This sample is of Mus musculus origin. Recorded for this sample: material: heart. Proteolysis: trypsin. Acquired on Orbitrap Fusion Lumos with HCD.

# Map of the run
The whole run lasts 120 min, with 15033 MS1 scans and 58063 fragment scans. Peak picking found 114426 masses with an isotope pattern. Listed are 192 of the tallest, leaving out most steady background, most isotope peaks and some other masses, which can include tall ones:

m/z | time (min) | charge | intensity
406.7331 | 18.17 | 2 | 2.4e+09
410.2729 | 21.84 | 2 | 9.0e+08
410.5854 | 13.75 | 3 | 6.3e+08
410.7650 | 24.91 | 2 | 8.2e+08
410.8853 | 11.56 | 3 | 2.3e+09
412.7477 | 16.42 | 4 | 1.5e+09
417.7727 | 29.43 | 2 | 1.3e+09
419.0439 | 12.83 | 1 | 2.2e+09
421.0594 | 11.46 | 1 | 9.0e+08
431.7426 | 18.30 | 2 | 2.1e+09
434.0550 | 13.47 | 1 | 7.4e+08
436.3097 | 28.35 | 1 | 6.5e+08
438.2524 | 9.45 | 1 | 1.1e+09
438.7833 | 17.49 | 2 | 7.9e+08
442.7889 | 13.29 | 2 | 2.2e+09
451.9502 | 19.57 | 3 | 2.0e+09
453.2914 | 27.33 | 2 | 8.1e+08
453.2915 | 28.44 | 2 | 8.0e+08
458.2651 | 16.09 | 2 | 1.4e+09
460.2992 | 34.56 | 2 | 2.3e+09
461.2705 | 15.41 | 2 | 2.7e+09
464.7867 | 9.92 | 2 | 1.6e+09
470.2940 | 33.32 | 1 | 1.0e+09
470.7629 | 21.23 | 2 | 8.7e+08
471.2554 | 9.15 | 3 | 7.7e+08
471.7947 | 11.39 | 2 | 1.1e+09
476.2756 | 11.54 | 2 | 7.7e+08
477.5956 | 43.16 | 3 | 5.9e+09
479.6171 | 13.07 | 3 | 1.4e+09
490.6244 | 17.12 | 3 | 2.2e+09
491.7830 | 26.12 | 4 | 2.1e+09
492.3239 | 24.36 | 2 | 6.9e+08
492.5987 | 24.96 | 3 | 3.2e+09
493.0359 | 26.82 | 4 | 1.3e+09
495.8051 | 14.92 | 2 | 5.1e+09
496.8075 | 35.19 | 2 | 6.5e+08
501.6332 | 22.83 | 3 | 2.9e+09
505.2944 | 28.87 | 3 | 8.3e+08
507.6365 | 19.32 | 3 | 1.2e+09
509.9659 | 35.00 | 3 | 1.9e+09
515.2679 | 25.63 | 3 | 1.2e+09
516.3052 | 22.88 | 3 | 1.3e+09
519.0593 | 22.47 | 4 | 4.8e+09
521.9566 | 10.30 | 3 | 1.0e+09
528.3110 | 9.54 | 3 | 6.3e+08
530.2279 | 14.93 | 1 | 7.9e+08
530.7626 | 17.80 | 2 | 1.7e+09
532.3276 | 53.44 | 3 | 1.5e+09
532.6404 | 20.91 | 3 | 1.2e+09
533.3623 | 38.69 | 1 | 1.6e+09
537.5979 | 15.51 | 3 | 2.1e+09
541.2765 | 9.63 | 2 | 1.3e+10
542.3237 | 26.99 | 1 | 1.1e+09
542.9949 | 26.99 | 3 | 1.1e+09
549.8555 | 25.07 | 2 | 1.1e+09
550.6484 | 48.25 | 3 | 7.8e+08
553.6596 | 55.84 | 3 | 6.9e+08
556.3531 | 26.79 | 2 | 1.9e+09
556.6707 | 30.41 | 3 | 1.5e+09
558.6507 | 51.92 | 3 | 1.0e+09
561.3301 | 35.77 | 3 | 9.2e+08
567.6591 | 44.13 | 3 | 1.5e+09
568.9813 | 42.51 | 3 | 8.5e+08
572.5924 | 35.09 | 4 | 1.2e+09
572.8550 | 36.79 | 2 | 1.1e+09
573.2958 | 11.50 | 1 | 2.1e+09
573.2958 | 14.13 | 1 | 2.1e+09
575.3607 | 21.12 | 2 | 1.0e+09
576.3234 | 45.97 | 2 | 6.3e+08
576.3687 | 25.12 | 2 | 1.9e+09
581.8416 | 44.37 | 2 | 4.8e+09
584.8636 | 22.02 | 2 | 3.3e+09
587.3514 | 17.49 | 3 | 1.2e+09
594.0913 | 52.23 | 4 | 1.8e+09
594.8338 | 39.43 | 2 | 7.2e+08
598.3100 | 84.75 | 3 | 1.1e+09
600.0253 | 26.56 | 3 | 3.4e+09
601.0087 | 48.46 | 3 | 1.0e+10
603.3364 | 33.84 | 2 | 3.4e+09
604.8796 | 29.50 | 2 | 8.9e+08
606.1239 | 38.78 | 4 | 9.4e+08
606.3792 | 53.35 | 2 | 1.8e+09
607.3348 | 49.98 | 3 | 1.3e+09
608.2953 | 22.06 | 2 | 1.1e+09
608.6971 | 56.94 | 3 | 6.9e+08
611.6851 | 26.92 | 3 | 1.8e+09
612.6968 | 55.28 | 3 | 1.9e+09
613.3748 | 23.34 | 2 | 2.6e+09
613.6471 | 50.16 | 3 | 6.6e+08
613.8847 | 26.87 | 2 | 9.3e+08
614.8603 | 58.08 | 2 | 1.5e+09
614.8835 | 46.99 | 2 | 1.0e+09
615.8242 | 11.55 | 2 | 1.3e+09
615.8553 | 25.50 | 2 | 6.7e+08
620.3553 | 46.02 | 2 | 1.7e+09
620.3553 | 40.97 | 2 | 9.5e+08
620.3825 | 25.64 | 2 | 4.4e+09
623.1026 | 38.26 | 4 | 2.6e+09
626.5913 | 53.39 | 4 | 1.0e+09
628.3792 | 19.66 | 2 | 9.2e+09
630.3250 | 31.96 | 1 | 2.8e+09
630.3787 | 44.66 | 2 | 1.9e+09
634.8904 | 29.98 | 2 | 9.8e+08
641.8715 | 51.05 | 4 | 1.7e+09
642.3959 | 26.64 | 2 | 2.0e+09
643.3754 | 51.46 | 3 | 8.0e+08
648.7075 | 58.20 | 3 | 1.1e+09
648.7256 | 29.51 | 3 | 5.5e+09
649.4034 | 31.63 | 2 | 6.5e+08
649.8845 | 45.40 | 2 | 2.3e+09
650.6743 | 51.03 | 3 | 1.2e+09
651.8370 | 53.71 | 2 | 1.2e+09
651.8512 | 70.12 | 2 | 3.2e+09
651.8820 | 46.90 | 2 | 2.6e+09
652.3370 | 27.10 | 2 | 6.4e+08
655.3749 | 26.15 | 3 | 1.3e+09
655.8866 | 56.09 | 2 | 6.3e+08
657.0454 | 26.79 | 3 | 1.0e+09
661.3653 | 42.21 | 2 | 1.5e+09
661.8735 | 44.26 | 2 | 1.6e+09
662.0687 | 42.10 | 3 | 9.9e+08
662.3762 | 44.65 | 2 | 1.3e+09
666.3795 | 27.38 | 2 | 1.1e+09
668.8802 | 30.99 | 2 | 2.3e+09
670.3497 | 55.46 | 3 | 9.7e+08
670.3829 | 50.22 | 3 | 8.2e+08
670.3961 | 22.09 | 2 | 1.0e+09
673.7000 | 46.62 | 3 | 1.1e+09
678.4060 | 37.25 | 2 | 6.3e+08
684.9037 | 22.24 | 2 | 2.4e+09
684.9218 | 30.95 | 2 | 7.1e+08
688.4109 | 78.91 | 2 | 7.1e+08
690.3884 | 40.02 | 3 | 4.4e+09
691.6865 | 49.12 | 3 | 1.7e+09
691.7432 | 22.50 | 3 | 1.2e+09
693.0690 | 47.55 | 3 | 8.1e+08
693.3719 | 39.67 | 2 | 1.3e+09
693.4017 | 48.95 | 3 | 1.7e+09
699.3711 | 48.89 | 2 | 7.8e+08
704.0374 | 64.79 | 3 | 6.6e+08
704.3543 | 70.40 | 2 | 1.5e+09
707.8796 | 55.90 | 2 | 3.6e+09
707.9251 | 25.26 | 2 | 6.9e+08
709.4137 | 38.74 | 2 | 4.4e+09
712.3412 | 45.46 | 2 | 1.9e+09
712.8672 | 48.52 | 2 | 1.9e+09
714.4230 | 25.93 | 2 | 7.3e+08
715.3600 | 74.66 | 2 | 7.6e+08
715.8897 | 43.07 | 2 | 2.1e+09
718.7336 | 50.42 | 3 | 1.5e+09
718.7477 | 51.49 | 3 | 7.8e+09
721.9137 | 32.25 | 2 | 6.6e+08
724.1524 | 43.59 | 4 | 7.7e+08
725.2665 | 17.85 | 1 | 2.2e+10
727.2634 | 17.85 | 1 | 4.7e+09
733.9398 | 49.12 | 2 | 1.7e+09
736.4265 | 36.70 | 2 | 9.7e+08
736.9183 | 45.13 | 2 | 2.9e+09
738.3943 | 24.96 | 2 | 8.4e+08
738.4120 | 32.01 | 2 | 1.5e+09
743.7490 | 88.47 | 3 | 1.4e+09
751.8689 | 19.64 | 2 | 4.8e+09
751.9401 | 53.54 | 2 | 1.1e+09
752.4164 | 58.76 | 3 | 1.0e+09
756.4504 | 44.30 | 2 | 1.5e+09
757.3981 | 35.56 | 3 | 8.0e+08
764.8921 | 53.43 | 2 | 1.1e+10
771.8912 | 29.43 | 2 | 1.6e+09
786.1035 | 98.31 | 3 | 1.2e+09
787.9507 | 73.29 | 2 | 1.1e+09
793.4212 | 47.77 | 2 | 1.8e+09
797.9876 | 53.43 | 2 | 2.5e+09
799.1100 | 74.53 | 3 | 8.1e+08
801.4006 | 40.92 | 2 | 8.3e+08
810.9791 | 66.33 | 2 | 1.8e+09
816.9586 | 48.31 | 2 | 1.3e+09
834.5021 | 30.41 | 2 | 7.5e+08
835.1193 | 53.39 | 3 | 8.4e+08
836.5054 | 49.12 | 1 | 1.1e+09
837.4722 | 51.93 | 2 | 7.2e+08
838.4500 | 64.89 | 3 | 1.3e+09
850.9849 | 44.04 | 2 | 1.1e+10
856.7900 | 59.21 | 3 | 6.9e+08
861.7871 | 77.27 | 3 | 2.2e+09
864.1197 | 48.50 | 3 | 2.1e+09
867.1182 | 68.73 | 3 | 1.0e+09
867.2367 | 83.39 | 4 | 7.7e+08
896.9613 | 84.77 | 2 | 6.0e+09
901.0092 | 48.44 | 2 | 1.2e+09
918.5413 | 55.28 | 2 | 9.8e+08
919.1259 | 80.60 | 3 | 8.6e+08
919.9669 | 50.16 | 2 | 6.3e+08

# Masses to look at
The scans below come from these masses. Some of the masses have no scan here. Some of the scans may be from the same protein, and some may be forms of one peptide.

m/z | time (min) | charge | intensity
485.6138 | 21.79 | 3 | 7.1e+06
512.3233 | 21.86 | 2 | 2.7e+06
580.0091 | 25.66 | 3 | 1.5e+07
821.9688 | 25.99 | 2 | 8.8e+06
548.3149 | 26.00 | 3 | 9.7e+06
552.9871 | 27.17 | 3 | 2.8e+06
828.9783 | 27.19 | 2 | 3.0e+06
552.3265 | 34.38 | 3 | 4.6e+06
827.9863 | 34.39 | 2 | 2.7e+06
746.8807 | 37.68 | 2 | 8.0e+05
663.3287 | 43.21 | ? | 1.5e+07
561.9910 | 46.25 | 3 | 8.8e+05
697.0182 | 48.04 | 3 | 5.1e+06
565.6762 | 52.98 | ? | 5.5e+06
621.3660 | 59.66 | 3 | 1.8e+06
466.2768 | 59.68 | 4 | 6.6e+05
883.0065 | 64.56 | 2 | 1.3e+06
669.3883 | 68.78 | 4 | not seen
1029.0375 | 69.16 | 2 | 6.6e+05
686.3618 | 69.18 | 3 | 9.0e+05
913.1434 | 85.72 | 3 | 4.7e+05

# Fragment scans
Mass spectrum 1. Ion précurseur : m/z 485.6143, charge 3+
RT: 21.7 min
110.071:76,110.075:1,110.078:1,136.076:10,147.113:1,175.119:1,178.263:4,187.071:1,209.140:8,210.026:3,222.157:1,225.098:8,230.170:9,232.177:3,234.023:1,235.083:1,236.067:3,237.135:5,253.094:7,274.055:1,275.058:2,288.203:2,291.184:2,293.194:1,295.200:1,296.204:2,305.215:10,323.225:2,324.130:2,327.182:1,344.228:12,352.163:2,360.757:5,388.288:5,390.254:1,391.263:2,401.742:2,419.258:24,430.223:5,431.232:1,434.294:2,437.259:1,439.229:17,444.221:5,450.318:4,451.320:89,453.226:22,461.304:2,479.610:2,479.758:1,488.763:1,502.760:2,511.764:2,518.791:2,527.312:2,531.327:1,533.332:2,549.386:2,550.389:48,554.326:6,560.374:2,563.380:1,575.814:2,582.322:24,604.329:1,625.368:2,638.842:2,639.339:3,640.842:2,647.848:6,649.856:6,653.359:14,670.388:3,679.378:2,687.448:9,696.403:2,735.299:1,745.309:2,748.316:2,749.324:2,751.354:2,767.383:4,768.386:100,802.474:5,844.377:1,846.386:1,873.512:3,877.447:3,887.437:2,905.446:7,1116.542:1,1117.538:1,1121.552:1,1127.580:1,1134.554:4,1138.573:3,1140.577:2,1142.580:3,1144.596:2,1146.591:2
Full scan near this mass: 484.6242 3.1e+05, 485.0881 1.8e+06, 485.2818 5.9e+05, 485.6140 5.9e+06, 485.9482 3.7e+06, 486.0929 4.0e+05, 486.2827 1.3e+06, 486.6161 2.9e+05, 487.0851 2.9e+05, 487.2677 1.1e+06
Fragment annotation: 451.320 y1 +K(tmtpro), 550.389 y2 +V, 687.448 y3 +H, 344.228 y3^2, 802.474 y4 +D, 401.742 y4^2, 873.512 y5 +A, 437.259 y5^2, 518.791 y6^2 +Y, 419.258 b1 +(tmtpro)-N, 582.322 b2 +Y, 653.359 b3 +A, 768.386 b4 +D, 905.446 b5 +H, 453.226 b5^2, 502.760 b6^2 +V, 434.294 y1-17, 751.354 b4-17, 887.437 b5-18, 444.221 b5-18^2, 391.263 a1, 554.326 a2, 625.368 a3, 877.447 a5, 479.610 p-18^3, 187.071 int AD, 209.140 int HV-28, 225.098 int DH-28, 237.135 int HV, 253.094 int DH, 324.130 int ADH, 352.163 int DHV, 110.071 imm H, 136.076 imm Y, 305.215 tag ion
Possible sequences:
1. (tmtpro)-NYADHVK(tmtpro) - confident, 99%

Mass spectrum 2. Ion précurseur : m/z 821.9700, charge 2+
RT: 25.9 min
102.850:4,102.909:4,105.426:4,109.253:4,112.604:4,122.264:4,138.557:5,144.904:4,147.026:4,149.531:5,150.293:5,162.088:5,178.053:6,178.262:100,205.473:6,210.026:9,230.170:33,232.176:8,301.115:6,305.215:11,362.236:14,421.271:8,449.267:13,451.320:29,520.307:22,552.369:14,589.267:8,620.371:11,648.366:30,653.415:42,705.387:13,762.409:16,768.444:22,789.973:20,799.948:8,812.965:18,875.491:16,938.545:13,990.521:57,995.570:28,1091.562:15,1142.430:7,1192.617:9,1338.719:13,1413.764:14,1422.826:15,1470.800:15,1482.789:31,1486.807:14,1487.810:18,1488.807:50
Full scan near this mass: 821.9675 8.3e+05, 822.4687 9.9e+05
Fragment annotation: 451.320 y1 +K(tmtpro), 552.369 y2 +T, 653.415 y3 +T, 768.444 y4 +D, 938.545 y6 +GL, 995.570 y7 +G, 362.236 b1 +(tmtpro)-G, 449.267 b2 +S, 520.307 b3 +A, 648.366 b4 +Q, 705.387 b5 +G, 762.409 b6 +G, 875.491 b7 +L, 990.521 b8 +D, 1091.562 b9 +T, 1192.617 b10 +T, 421.271 a2, 620.371 a4, 812.965 p-18^2, 305.215 tag ion
Possible sequences:
1. (tmtpro)-GSAQGGLDTTK(tmtpro) - confident, 99%

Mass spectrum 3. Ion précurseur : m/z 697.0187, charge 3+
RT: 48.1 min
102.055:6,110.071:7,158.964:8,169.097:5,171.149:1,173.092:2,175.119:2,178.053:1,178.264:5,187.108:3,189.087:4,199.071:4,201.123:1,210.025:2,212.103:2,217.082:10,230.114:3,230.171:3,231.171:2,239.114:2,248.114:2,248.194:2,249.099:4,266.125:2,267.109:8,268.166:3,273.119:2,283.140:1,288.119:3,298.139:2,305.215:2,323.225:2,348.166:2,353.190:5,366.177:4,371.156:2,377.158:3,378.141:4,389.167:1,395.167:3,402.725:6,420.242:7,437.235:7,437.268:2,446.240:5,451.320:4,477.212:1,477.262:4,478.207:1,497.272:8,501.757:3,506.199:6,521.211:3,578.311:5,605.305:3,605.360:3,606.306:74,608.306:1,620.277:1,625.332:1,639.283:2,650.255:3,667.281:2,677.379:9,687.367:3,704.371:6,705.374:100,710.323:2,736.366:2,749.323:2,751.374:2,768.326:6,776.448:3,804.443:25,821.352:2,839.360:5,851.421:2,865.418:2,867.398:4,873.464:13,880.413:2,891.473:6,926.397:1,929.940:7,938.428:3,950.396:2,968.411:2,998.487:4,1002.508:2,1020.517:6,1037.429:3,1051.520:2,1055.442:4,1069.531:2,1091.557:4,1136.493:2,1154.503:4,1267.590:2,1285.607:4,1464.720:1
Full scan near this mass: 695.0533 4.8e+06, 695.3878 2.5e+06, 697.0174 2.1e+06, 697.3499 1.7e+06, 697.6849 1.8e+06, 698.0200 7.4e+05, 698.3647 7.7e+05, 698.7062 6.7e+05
Fragment annotation: -
Possible sequences: unidentified

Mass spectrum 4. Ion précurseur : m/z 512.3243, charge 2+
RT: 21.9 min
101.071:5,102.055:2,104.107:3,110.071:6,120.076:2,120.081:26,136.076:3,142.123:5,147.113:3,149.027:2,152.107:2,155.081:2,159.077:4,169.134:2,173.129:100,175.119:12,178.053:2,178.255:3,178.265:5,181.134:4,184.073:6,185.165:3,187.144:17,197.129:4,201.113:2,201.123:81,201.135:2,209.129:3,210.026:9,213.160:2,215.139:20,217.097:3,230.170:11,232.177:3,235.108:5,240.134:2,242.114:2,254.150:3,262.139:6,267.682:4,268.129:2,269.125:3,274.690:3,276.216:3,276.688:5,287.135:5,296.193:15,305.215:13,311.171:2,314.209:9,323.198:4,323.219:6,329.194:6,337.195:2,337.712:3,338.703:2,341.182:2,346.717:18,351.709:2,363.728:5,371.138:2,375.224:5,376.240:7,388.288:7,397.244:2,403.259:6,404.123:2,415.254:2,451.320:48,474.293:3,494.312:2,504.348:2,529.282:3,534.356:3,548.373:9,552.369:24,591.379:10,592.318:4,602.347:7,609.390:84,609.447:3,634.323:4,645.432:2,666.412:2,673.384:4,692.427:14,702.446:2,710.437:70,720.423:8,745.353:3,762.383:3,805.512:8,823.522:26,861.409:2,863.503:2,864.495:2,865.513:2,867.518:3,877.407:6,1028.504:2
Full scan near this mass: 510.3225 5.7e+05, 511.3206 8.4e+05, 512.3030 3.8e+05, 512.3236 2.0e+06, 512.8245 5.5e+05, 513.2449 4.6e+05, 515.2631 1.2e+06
Fragment annotation: 451.320 y1 +K(tmtpro), 552.369 y2 +T, 609.390 y3 +G, 710.437 y4 +T, 823.522 y5 +L, 201.123 b2 +TV, 314.209 b3 +L, 415.254 b4 +T, 534.356 y2-18, 591.379 y3-18, 692.427 y4-18, 346.717 y4-18^2, 805.512 y5-18, 403.259 y5-18^2, 296.193 b3-18, 397.244 b4-18, 173.129 a2, 159.077 int TG, 185.165 int VL-28, 187.144 int LT-28, 197.129 int LT-18, 213.160 int VL, 215.139 int LT, 305.215 tag ion
Possible sequences:
1. TVLTGTK(tmtpro) - confident, 98%

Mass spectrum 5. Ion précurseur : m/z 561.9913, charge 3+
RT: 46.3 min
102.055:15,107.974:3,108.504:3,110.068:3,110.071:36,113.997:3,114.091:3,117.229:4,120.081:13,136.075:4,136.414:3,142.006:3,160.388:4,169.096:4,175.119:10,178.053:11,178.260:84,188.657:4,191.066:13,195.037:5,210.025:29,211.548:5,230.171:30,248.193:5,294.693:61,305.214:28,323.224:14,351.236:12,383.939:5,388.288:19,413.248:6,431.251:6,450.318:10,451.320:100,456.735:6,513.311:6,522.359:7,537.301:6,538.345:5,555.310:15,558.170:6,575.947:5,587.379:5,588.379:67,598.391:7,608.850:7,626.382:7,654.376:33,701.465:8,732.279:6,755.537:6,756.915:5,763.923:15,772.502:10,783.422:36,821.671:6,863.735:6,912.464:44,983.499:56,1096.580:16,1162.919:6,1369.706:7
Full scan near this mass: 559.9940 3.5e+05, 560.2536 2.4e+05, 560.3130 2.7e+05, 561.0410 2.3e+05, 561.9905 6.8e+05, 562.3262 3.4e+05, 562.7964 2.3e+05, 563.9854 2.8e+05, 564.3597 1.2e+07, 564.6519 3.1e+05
Fragment annotation: 451.320 y1 +K(tmtpro), 588.379 y2 +H, 294.693 y2^2, 701.465 y3 +I, 351.236 y3^2, 772.502 y4 +A, 608.850 y8^2, 555.310 b2 +(tmtpro)-YS, 654.376 b3 +V, 783.422 b4 +E, 912.464 b5 +E, 983.499 b6 +A, 1096.580 b7 +I, 537.301 b2-18, 626.382 a3, 102.055 imm E, 110.071 imm H, 136.075 imm Y, 305.214 tag ion
Possible sequences:
1. (tmtpro)-YSVEEAIHK(tmtpro) - confident, 99%

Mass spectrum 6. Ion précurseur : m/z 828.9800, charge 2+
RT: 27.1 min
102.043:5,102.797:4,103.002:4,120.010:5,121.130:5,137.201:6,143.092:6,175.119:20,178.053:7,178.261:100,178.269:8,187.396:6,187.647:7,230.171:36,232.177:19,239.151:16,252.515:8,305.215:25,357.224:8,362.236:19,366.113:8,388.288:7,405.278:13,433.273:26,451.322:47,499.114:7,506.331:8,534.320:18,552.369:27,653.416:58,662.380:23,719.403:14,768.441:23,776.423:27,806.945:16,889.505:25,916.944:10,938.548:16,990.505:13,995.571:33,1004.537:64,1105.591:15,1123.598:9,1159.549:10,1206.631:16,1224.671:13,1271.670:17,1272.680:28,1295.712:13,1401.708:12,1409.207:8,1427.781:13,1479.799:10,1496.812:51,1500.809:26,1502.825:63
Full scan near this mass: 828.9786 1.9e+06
Fragment annotation: 451.322 y1 +K(tmtpro), 552.369 y2 +T, 653.416 y3 +T, 768.441 y4 +D, 938.548 y6 +GL, 995.571 y7 +G, 1224.671 y9 +TQ, 1295.712 y10 +A, 362.236 b1 +(tmtpro)-G, 433.273 b2 +A, 534.320 b3 +T, 662.380 b4 +Q, 719.403 b5 +G, 776.423 b6 +G, 889.505 b7 +L, 1004.537 b8 +D, 1105.591 b9 +T, 1206.631 b10 +T, 405.278 a2, 506.331 a3, 305.215 tag ion
Possible sequences:
1. (tmtpro)-GATQGGLDTTK(tmtpro) - probable, 90%

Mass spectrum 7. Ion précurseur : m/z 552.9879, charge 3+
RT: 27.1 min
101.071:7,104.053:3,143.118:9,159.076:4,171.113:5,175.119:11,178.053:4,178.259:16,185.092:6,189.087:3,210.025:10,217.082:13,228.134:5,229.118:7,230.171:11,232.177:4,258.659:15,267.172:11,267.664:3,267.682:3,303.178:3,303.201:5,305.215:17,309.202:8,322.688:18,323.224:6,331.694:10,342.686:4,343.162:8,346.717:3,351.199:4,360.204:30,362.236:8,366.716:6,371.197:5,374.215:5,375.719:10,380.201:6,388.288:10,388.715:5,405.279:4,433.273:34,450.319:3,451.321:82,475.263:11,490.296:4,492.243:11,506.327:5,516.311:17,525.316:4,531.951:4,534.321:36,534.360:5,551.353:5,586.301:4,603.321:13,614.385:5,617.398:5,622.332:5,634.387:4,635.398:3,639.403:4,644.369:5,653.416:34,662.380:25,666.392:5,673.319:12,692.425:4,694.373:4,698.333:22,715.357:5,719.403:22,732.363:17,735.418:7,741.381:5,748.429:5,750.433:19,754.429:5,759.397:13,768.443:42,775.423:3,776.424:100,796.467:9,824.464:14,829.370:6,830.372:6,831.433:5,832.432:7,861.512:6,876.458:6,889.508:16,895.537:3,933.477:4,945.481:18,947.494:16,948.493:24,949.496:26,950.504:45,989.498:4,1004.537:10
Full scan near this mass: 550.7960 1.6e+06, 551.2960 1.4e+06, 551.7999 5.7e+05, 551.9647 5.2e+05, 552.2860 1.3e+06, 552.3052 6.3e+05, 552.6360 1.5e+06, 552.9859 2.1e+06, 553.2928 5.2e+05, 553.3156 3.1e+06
The same neutral mass as scan 6, at another charge and at about the same time. The peaks in common include scan 6's b4, b5, b6, b7, b8, y1, y3 and y4.
Fragment annotation: 451.321 y1 +K(tmtpro), 653.416 y3 +TT, 768.443 y4 +D, 362.236 b1 +(tmtpro)-G, 433.273 b2 +A, 534.321 b3 +T, 662.380 b4 +Q, 719.403 b5 +G, 776.424 b6 +G, 889.508 b7 +L, 1004.537 b8 +D, 534.360 y2-18, 267.682 y2-18^2, 750.433 y4-18, 375.719 y4-18^2, 516.311 b3-18, 644.369 b4-18, 759.397 b6-17, 405.279 a2, 506.327 a3, 634.387 a4, 748.429 a6, 861.512 a7, 143.118 int GL-28, 171.113 int GL, 189.087 int DT-28, 217.082 int DT, 228.134 int GGL, 229.118 int LD, 343.162 int GGLD, 101.071 imm Q, 305.215 tag ion
Possible sequences:
1. (tmtpro)-GATQGGLDTTK(tmtpro) - confident, 99%

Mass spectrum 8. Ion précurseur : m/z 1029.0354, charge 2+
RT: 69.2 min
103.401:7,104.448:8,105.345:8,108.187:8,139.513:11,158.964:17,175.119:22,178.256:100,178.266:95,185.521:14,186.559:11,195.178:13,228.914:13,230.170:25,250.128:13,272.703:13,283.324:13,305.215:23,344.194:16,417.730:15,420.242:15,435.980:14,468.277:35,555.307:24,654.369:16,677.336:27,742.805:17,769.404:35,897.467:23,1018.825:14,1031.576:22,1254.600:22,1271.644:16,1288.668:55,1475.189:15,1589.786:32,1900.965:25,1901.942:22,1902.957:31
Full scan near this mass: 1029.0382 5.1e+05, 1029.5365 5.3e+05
Fragment annotation: 175.119 y1 +R, 1031.576 y9, 1288.668 y11 +QE, 1589.786 y14 +SVD, 468.277 b1 +(tmtpro)-Y, 555.307 b2 +S, 654.369 b3 +V, 769.404 b4 +D, 897.467 b5 +Q, 1254.600 b8 +ENN, 344.194 y3-17, 1271.644 y11-17, 305.215 tag ion
Possible sequences:
1. (tmtpro)-YSVDQENNVMVLVSR - confident, 99%

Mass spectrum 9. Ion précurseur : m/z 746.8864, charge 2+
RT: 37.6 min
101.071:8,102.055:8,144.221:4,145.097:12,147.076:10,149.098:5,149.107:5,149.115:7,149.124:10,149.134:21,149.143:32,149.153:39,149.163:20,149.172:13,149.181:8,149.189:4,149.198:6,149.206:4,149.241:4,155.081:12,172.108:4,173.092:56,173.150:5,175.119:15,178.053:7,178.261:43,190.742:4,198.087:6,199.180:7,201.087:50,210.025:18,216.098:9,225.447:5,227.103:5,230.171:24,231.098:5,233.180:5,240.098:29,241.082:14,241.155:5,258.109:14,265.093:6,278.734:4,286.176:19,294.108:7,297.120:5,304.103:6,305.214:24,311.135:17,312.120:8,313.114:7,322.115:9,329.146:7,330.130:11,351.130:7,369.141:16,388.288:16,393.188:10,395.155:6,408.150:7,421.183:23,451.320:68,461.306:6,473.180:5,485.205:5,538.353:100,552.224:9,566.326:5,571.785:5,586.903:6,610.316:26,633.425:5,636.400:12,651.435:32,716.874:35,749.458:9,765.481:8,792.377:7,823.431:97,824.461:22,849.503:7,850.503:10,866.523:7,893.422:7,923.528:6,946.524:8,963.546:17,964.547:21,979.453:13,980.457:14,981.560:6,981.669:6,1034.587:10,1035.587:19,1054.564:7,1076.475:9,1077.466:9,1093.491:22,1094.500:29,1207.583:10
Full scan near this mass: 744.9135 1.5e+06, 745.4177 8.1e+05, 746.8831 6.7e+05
Fragment annotation: -
Possible sequences: unknown

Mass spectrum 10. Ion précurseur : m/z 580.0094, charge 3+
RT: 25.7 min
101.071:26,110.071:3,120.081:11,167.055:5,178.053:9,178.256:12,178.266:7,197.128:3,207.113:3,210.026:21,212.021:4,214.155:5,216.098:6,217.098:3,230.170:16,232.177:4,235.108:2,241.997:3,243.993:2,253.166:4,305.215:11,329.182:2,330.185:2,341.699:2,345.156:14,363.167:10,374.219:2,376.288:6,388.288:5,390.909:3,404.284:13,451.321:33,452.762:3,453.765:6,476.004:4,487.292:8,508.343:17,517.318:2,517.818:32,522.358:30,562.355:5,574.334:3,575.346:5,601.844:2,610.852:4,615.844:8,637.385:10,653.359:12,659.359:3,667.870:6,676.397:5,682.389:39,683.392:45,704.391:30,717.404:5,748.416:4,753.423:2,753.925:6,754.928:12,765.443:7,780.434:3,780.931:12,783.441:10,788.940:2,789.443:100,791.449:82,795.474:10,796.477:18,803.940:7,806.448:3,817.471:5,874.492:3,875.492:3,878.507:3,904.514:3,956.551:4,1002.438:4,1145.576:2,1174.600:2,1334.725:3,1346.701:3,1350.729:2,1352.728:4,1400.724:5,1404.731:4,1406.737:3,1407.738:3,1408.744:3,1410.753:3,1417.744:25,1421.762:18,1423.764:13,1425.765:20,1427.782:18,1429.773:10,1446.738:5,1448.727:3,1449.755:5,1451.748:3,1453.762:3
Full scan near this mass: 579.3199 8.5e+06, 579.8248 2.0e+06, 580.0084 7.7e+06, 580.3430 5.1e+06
Fragment annotation: 451.321 y1 +K(tmtpro), 508.343 y2 +G, 637.385 y3 +E, 765.443 y4 +Q, 517.818 y6^2 +LR, 610.852 y8^2 +GE, 1334.725 y9 +N, 667.870 y9^2, 404.284 b1 +(tmtpro)-V, 575.346 b3 +NG, 704.391 b4 +E, 817.471 b5 +L, 487.292 b6^2 +R, 615.844 b8^2 +QE, 748.416 y4-17, 374.219 y4-18^2, 904.514 y5-17, 452.762 y5-17^2, 601.844 y8-18^2, 659.359 y9-17^2, 956.551 b6-17, 376.288 a1, 676.397 a4, 574.334 p-17^3, 101.071 imm Q, 305.215 tag ion
Possible sequences:
1. (tmtpro)-VNGELRQEGK(tmtpro) - confident, 99%

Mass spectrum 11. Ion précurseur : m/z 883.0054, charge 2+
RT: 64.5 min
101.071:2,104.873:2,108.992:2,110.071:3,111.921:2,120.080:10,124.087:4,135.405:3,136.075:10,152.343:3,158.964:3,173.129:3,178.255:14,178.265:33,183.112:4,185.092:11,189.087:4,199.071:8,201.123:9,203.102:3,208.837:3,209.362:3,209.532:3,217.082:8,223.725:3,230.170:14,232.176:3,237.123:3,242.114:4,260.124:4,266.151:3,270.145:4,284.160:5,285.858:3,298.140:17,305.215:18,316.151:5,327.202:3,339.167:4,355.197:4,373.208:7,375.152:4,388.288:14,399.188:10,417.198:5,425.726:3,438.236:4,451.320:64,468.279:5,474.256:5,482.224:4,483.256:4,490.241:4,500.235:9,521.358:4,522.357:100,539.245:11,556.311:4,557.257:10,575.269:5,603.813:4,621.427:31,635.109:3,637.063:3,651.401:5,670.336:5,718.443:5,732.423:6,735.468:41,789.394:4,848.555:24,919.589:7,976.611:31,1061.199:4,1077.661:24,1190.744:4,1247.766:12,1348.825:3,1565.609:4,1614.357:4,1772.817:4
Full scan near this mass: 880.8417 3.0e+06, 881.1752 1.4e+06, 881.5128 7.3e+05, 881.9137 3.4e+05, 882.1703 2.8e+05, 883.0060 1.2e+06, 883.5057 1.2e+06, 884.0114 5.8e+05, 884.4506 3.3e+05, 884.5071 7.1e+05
Fragment annotation: 451.320 y1 +K(tmtpro), 522.357 y2 +A, 621.427 y3 +V, 735.468 y4 +N, 848.555 y5 +L, 919.589 y6 +A, 976.611 y7 +G, 1077.661 y8 +T, 1190.744 y9 +L, 1247.766 y10 +G, 1348.825 y11 +T, 217.082 b2 +DT, 316.151 b3 +V, 417.198 b4 +T, 575.269 b6 +TG, 789.394 b8 +LT, 718.443 y4-17, 199.071 b2-18, 298.140 b3-18, 399.188 b4-18, 500.235 b5-18, 557.257 b6-18, 670.336 b7-18, 189.087 a2, 173.129 int TV-28, 183.112 int TV-18, 185.092 int TT-18, 201.123 int TV, 203.102 int TT, 242.114 int TTG-18, 260.124 int TTG, 327.202 int LNV, 373.208 int TTGL, 305.215 tag ion
Possible sequences:
1. DTVTTGLTGALNVAK(tmtpro) - possible, 50%
2. DTVTTGLTGAINVAK(tmtpro) - possible, 50%

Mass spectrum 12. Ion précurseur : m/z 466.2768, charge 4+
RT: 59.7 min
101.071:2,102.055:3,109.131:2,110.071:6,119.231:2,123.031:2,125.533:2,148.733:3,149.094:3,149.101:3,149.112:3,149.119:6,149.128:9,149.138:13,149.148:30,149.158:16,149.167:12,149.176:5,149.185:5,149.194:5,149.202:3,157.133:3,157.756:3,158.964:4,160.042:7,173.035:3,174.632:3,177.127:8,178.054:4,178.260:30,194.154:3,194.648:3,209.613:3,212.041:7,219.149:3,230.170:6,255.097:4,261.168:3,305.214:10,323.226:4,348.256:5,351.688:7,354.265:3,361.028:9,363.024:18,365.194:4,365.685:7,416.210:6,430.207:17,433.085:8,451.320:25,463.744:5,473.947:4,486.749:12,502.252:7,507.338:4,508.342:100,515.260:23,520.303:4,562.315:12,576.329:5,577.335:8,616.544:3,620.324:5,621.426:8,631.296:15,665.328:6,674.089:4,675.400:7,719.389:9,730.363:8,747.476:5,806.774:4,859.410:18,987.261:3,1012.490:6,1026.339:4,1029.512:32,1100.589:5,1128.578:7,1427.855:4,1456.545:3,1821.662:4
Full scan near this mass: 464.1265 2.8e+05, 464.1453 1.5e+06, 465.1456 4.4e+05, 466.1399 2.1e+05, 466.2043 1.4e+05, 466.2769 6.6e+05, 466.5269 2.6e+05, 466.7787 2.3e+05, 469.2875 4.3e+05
Fragment annotation: 451.320 y1 +K(tmtpro), 508.342 y2 +G, 621.426 y3 +L, 365.194 b3 +NLH, 502.252 b4 +H, 631.296 b5 +E, 730.363 b6 +V, 365.685 b6^2, 859.410 b7 +E, 430.207 b7^2, 486.749 b8^2 +L, 1029.512 b9 +G, 515.260 b9^2, 1128.578 b10 +V, 1012.490 b9-17, 1100.589 a10, 102.055 imm E, 110.071 imm H, 305.214 tag ion
Possible sequences:
1. NLHHEVELGVLLGK(tmtpro) - confident, 99%

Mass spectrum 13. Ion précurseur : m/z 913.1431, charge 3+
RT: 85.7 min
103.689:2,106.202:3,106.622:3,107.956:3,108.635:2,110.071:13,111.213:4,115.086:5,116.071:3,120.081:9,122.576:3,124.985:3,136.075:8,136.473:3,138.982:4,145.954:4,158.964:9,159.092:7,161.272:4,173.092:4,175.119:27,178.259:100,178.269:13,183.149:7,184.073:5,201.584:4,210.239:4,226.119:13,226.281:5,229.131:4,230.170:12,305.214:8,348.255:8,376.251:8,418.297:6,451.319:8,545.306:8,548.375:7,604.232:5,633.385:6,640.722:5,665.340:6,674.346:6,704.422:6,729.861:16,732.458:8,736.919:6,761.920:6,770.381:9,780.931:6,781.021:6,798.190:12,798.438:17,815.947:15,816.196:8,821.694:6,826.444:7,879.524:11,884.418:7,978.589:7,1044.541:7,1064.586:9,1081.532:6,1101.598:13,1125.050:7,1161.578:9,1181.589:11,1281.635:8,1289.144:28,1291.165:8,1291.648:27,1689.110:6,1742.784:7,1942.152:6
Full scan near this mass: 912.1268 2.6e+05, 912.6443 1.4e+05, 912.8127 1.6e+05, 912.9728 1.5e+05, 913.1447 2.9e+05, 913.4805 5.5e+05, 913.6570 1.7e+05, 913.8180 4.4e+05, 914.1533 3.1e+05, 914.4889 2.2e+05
Fragment annotation: 175.119 y1 +R, 545.306 y4 +ELQ, 674.346 y5 +E, 1044.541 y8 +IQE, 665.340 y10^2 +ER, 729.861 y11^2 +E, 1081.532 y17^2, 1125.050 y18^2 +S, 1181.589 y19^2 +L, 376.251 b1 +(tmtpro)-A, 633.385 b4 +LSG, 732.458 b5 +V, 879.524 b6 +F, 978.589 b7 +V, 1161.578 b17^2, 1742.784 y13-17, 348.255 a1, 548.375 a3, 120.081 imm F, 159.092 imm W, 305.214 tag ion
Possible sequences:
1. (tmtpro)-ALSGVFVWDEERIQEEELQR - confident, 99%

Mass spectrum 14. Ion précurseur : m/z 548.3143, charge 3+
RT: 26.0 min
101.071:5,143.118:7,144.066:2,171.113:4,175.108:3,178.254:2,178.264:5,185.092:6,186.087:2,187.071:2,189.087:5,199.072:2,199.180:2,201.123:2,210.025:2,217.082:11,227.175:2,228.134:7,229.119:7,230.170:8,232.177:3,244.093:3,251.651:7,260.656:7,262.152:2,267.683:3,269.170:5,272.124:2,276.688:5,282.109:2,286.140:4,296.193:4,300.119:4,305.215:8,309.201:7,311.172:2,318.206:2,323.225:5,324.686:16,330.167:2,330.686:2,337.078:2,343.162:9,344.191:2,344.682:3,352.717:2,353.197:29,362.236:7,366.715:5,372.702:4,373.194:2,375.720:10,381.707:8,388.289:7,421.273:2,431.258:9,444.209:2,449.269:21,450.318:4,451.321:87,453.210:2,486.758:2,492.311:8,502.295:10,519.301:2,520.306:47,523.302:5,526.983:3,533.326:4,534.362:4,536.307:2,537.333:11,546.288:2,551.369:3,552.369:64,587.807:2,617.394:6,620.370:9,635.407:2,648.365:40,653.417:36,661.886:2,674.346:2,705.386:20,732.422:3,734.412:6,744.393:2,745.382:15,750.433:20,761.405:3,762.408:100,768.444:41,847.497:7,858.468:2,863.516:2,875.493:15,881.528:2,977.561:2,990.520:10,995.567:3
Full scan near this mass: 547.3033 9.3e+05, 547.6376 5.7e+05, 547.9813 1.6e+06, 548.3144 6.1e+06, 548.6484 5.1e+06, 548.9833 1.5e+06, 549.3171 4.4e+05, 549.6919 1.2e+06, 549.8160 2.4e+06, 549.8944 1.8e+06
The same neutral mass as scan 2, at another charge and at about the same time. The peaks in common include that scan's b6, b7, b8, y1, y2, y3, y4 and y7.
Fragment annotation: 451.321 y1 +K(tmtpro), 552.369 y2 +T, 276.688 y2^2, 653.417 y3 +T, 768.444 y4 +D, 881.528 y5 +L, 995.567 y7 +GG, 362.236 b1 +(tmtpro)-G, 449.269 b2 +S, 520.306 b3 +A, 648.365 b4 +Q, 705.386 b5 +G, 762.408 b6 +G, 875.493 b7 +L, 990.520 b8 +D, 534.362 y2-18, 267.683 y2-18^2, 635.407 y3-18, 318.206 y3-18^2, 750.433 y4-18, 375.720 y4-18^2, 863.516 y5-18, 977.561 y7-18, 431.258 b2-18, 502.295 b3-18, 744.393 b6-18, 745.382 b6-17, 858.468 b7-17, 421.273 a2, 492.311 a3, 620.370 a4, 734.412 a6, 847.497 a7, 143.118 int GL-28, 171.113 int GL, 186.087 int QG, 189.087 int DT-28, 199.072 int DT-18, 201.123 int LD-28, 217.082 int DT, 228.134 int GGL, 229.119 int LD, 286.140 int GLD, 330.167 int LDT, 343.162 int GGLD, 101.071 imm Q, 305.215 tag ion
Possible sequences:
1. (tmtpro)-GSAQGGLDTTK(tmtpro) - confident, 99%

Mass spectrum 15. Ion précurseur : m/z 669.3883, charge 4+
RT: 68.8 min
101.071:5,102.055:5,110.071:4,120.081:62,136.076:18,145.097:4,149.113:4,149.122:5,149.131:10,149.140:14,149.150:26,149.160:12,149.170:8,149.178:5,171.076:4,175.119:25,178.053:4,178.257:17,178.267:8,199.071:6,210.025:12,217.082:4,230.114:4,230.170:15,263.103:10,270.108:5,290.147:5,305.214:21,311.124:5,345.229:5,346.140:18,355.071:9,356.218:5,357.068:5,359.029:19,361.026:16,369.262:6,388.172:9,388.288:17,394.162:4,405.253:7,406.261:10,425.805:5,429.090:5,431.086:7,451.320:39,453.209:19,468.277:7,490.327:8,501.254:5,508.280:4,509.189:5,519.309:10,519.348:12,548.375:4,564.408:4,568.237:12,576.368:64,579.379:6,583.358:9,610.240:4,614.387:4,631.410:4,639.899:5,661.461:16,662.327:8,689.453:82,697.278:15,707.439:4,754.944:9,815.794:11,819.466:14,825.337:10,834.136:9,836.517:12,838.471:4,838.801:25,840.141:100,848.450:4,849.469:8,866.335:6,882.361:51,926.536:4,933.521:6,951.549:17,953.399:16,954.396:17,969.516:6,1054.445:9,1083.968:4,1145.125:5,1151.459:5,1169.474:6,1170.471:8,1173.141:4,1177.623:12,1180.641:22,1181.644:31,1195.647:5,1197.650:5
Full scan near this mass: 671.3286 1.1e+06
Fragment annotation: 175.119 y1 +R, 405.253 y4^2 +MAK(tmtpro), 519.309 y6^2 +VE, 848.450 y12^2, 969.516 y14^2 +LE, 369.262 b1^2 +(tmtpro)-K(tmtpro), 425.805 b2^2 +L, 490.327 b3^2 +E, 583.358 b5^2 +GE, 639.899 b6^2 +L, 754.944 b8^2 +TE, 819.466 b9^2 +E, 933.521 b11^2 +VE, 834.136 b14^3 +MAK(tmtpro), 102.055 imm E, 305.214 tag ion
Possible sequences:
1. (tmtpro)-K(tmtpro)LEGELTEEVEMAK(tmtpro)R - probable, 90%

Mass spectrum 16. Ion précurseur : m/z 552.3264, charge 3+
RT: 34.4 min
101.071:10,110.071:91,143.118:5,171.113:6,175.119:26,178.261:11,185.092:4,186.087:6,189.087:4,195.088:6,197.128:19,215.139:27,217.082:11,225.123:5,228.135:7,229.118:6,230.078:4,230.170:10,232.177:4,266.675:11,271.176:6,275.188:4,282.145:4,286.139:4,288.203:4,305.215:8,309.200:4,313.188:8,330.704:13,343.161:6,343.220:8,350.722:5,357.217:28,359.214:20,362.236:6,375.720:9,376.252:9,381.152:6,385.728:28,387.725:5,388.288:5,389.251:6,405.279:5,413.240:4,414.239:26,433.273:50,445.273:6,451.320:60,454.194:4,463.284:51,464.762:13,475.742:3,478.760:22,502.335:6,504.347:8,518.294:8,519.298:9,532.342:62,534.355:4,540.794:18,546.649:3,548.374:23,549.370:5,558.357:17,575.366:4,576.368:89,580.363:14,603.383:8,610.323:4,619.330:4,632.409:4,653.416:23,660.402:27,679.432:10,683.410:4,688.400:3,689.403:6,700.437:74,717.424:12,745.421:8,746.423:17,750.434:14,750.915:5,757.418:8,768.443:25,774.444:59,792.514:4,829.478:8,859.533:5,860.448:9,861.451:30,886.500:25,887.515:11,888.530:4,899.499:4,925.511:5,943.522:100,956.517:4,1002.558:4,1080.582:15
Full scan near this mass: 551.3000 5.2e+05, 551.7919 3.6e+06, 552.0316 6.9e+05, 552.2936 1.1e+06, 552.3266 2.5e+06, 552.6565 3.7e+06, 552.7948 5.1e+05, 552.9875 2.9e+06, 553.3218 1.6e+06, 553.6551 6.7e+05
Fragment annotation: 451.320 y1 +K(tmtpro), 653.416 y3 +TT, 768.443 y4 +D, 362.236 b1 +(tmtpro)-G, 433.273 b2 +A, 532.342 b3 +V, 660.402 b4 +Q, 717.424 b5 +G, 774.444 b6 +G, 1002.558 b8 +LD, 534.355 y2-18, 750.434 y4-18, 375.720 y4-18^2, 757.418 b6-17, 405.279 a2, 504.347 a3, 632.409 a4, 546.649 p-17^3, 228.135 int GGL, 286.139 int GLD, 343.161 int GGLD, 101.071 imm Q, 305.215 tag ion
Possible sequences:
1. (tmtpro)-GAVQGGLDTTK(tmtpro) - confident, 99%
Another precursor seems to contribute: (tmtpro)-ASLHGGEPTTIIR [z=3] - 175.119 y1, 288.203 y2, 463.284 b2, 502.335 y4, 576.368 b3, 603.383 y5, 700.437 y6, 829.478 y7, 886.500 y8, 943.522 y9, 956.517 b7, 1080.582 y10

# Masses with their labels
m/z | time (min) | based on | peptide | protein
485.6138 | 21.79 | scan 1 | (tmtpro)-NYADHVK(tmtpro) | Fahd1
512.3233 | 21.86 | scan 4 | TVLTGTK(tmtpro) | Plin4
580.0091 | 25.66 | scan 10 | (tmtpro)-VNGELRQEGK(tmtpro) | Fahd1
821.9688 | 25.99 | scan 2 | (tmtpro)-GSAQGGLDTTK(tmtpro) | Plin4
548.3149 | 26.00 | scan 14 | (tmtpro)-GSAQGGLDTTK(tmtpro) | Plin4
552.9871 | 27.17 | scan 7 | (tmtpro)-GATQGGLDTTK(tmtpro) | Plin4
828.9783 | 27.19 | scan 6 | (tmtpro)-GATQGGLDTTK(tmtpro) | Plin4
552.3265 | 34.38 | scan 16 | (tmtpro)-GAVQGGLDTTK(tmtpro) | Plin4
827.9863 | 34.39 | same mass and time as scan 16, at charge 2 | (tmtpro)-GAVQGGLDTTK(tmtpro) | Plin4
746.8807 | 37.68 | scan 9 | unknown | -
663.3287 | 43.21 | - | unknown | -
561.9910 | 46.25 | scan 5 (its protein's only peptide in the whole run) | (tmtpro)-YSVEEAIHK(tmtpro) | Snx10 (rests on one peptide)
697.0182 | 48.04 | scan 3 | unknown | -
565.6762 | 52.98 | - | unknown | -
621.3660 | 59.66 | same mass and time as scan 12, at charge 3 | NLHHEVELGVLLGK(tmtpro) | Fahd1
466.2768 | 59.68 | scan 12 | NLHHEVELGVLLGK(tmtpro) | Fahd1
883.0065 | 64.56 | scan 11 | DTVTTGLTGALNVAK(tmtpro) (I or L uncertain) | Plin4
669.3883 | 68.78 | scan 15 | (tmtpro)-K(tmtpro)LEGELTEEVEMAK(tmtpro)R | Smc1a
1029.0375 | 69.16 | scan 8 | (tmtpro)-YSVDQENNVMVLVSR | Stard7
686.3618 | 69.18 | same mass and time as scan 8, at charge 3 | (tmtpro)-YSVDQENNVMVLVSR | Stard7
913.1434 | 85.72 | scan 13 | (tmtpro)-ALSGVFVWDEERIQEEELQR | Stard7

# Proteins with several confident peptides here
- Scans 1, 10 and 12: 3 peptides of Oxaloacetate tautomerase FAHD1, mitochondrial (Fahd1, Q8R0F8). These scans cover residues 23-29, 64-77 and 149-158 of its 221 residues.
- Scans 2, 4, 6, 7, 11, 14 and 16: 5 peptides of Perilipin-4 (Plin4, O88492). These scans cover residues 290-296, 345-355, 660-674, 741-751 and 906-916 of its 1403 residues.
- Scans 8 and 13: 2 peptides of StAR-related lipid transfer protein 7, mitochondrial (Stard7, Q8R1R3). These scans cover residues 81-100 and 237-251 of its 373 residues.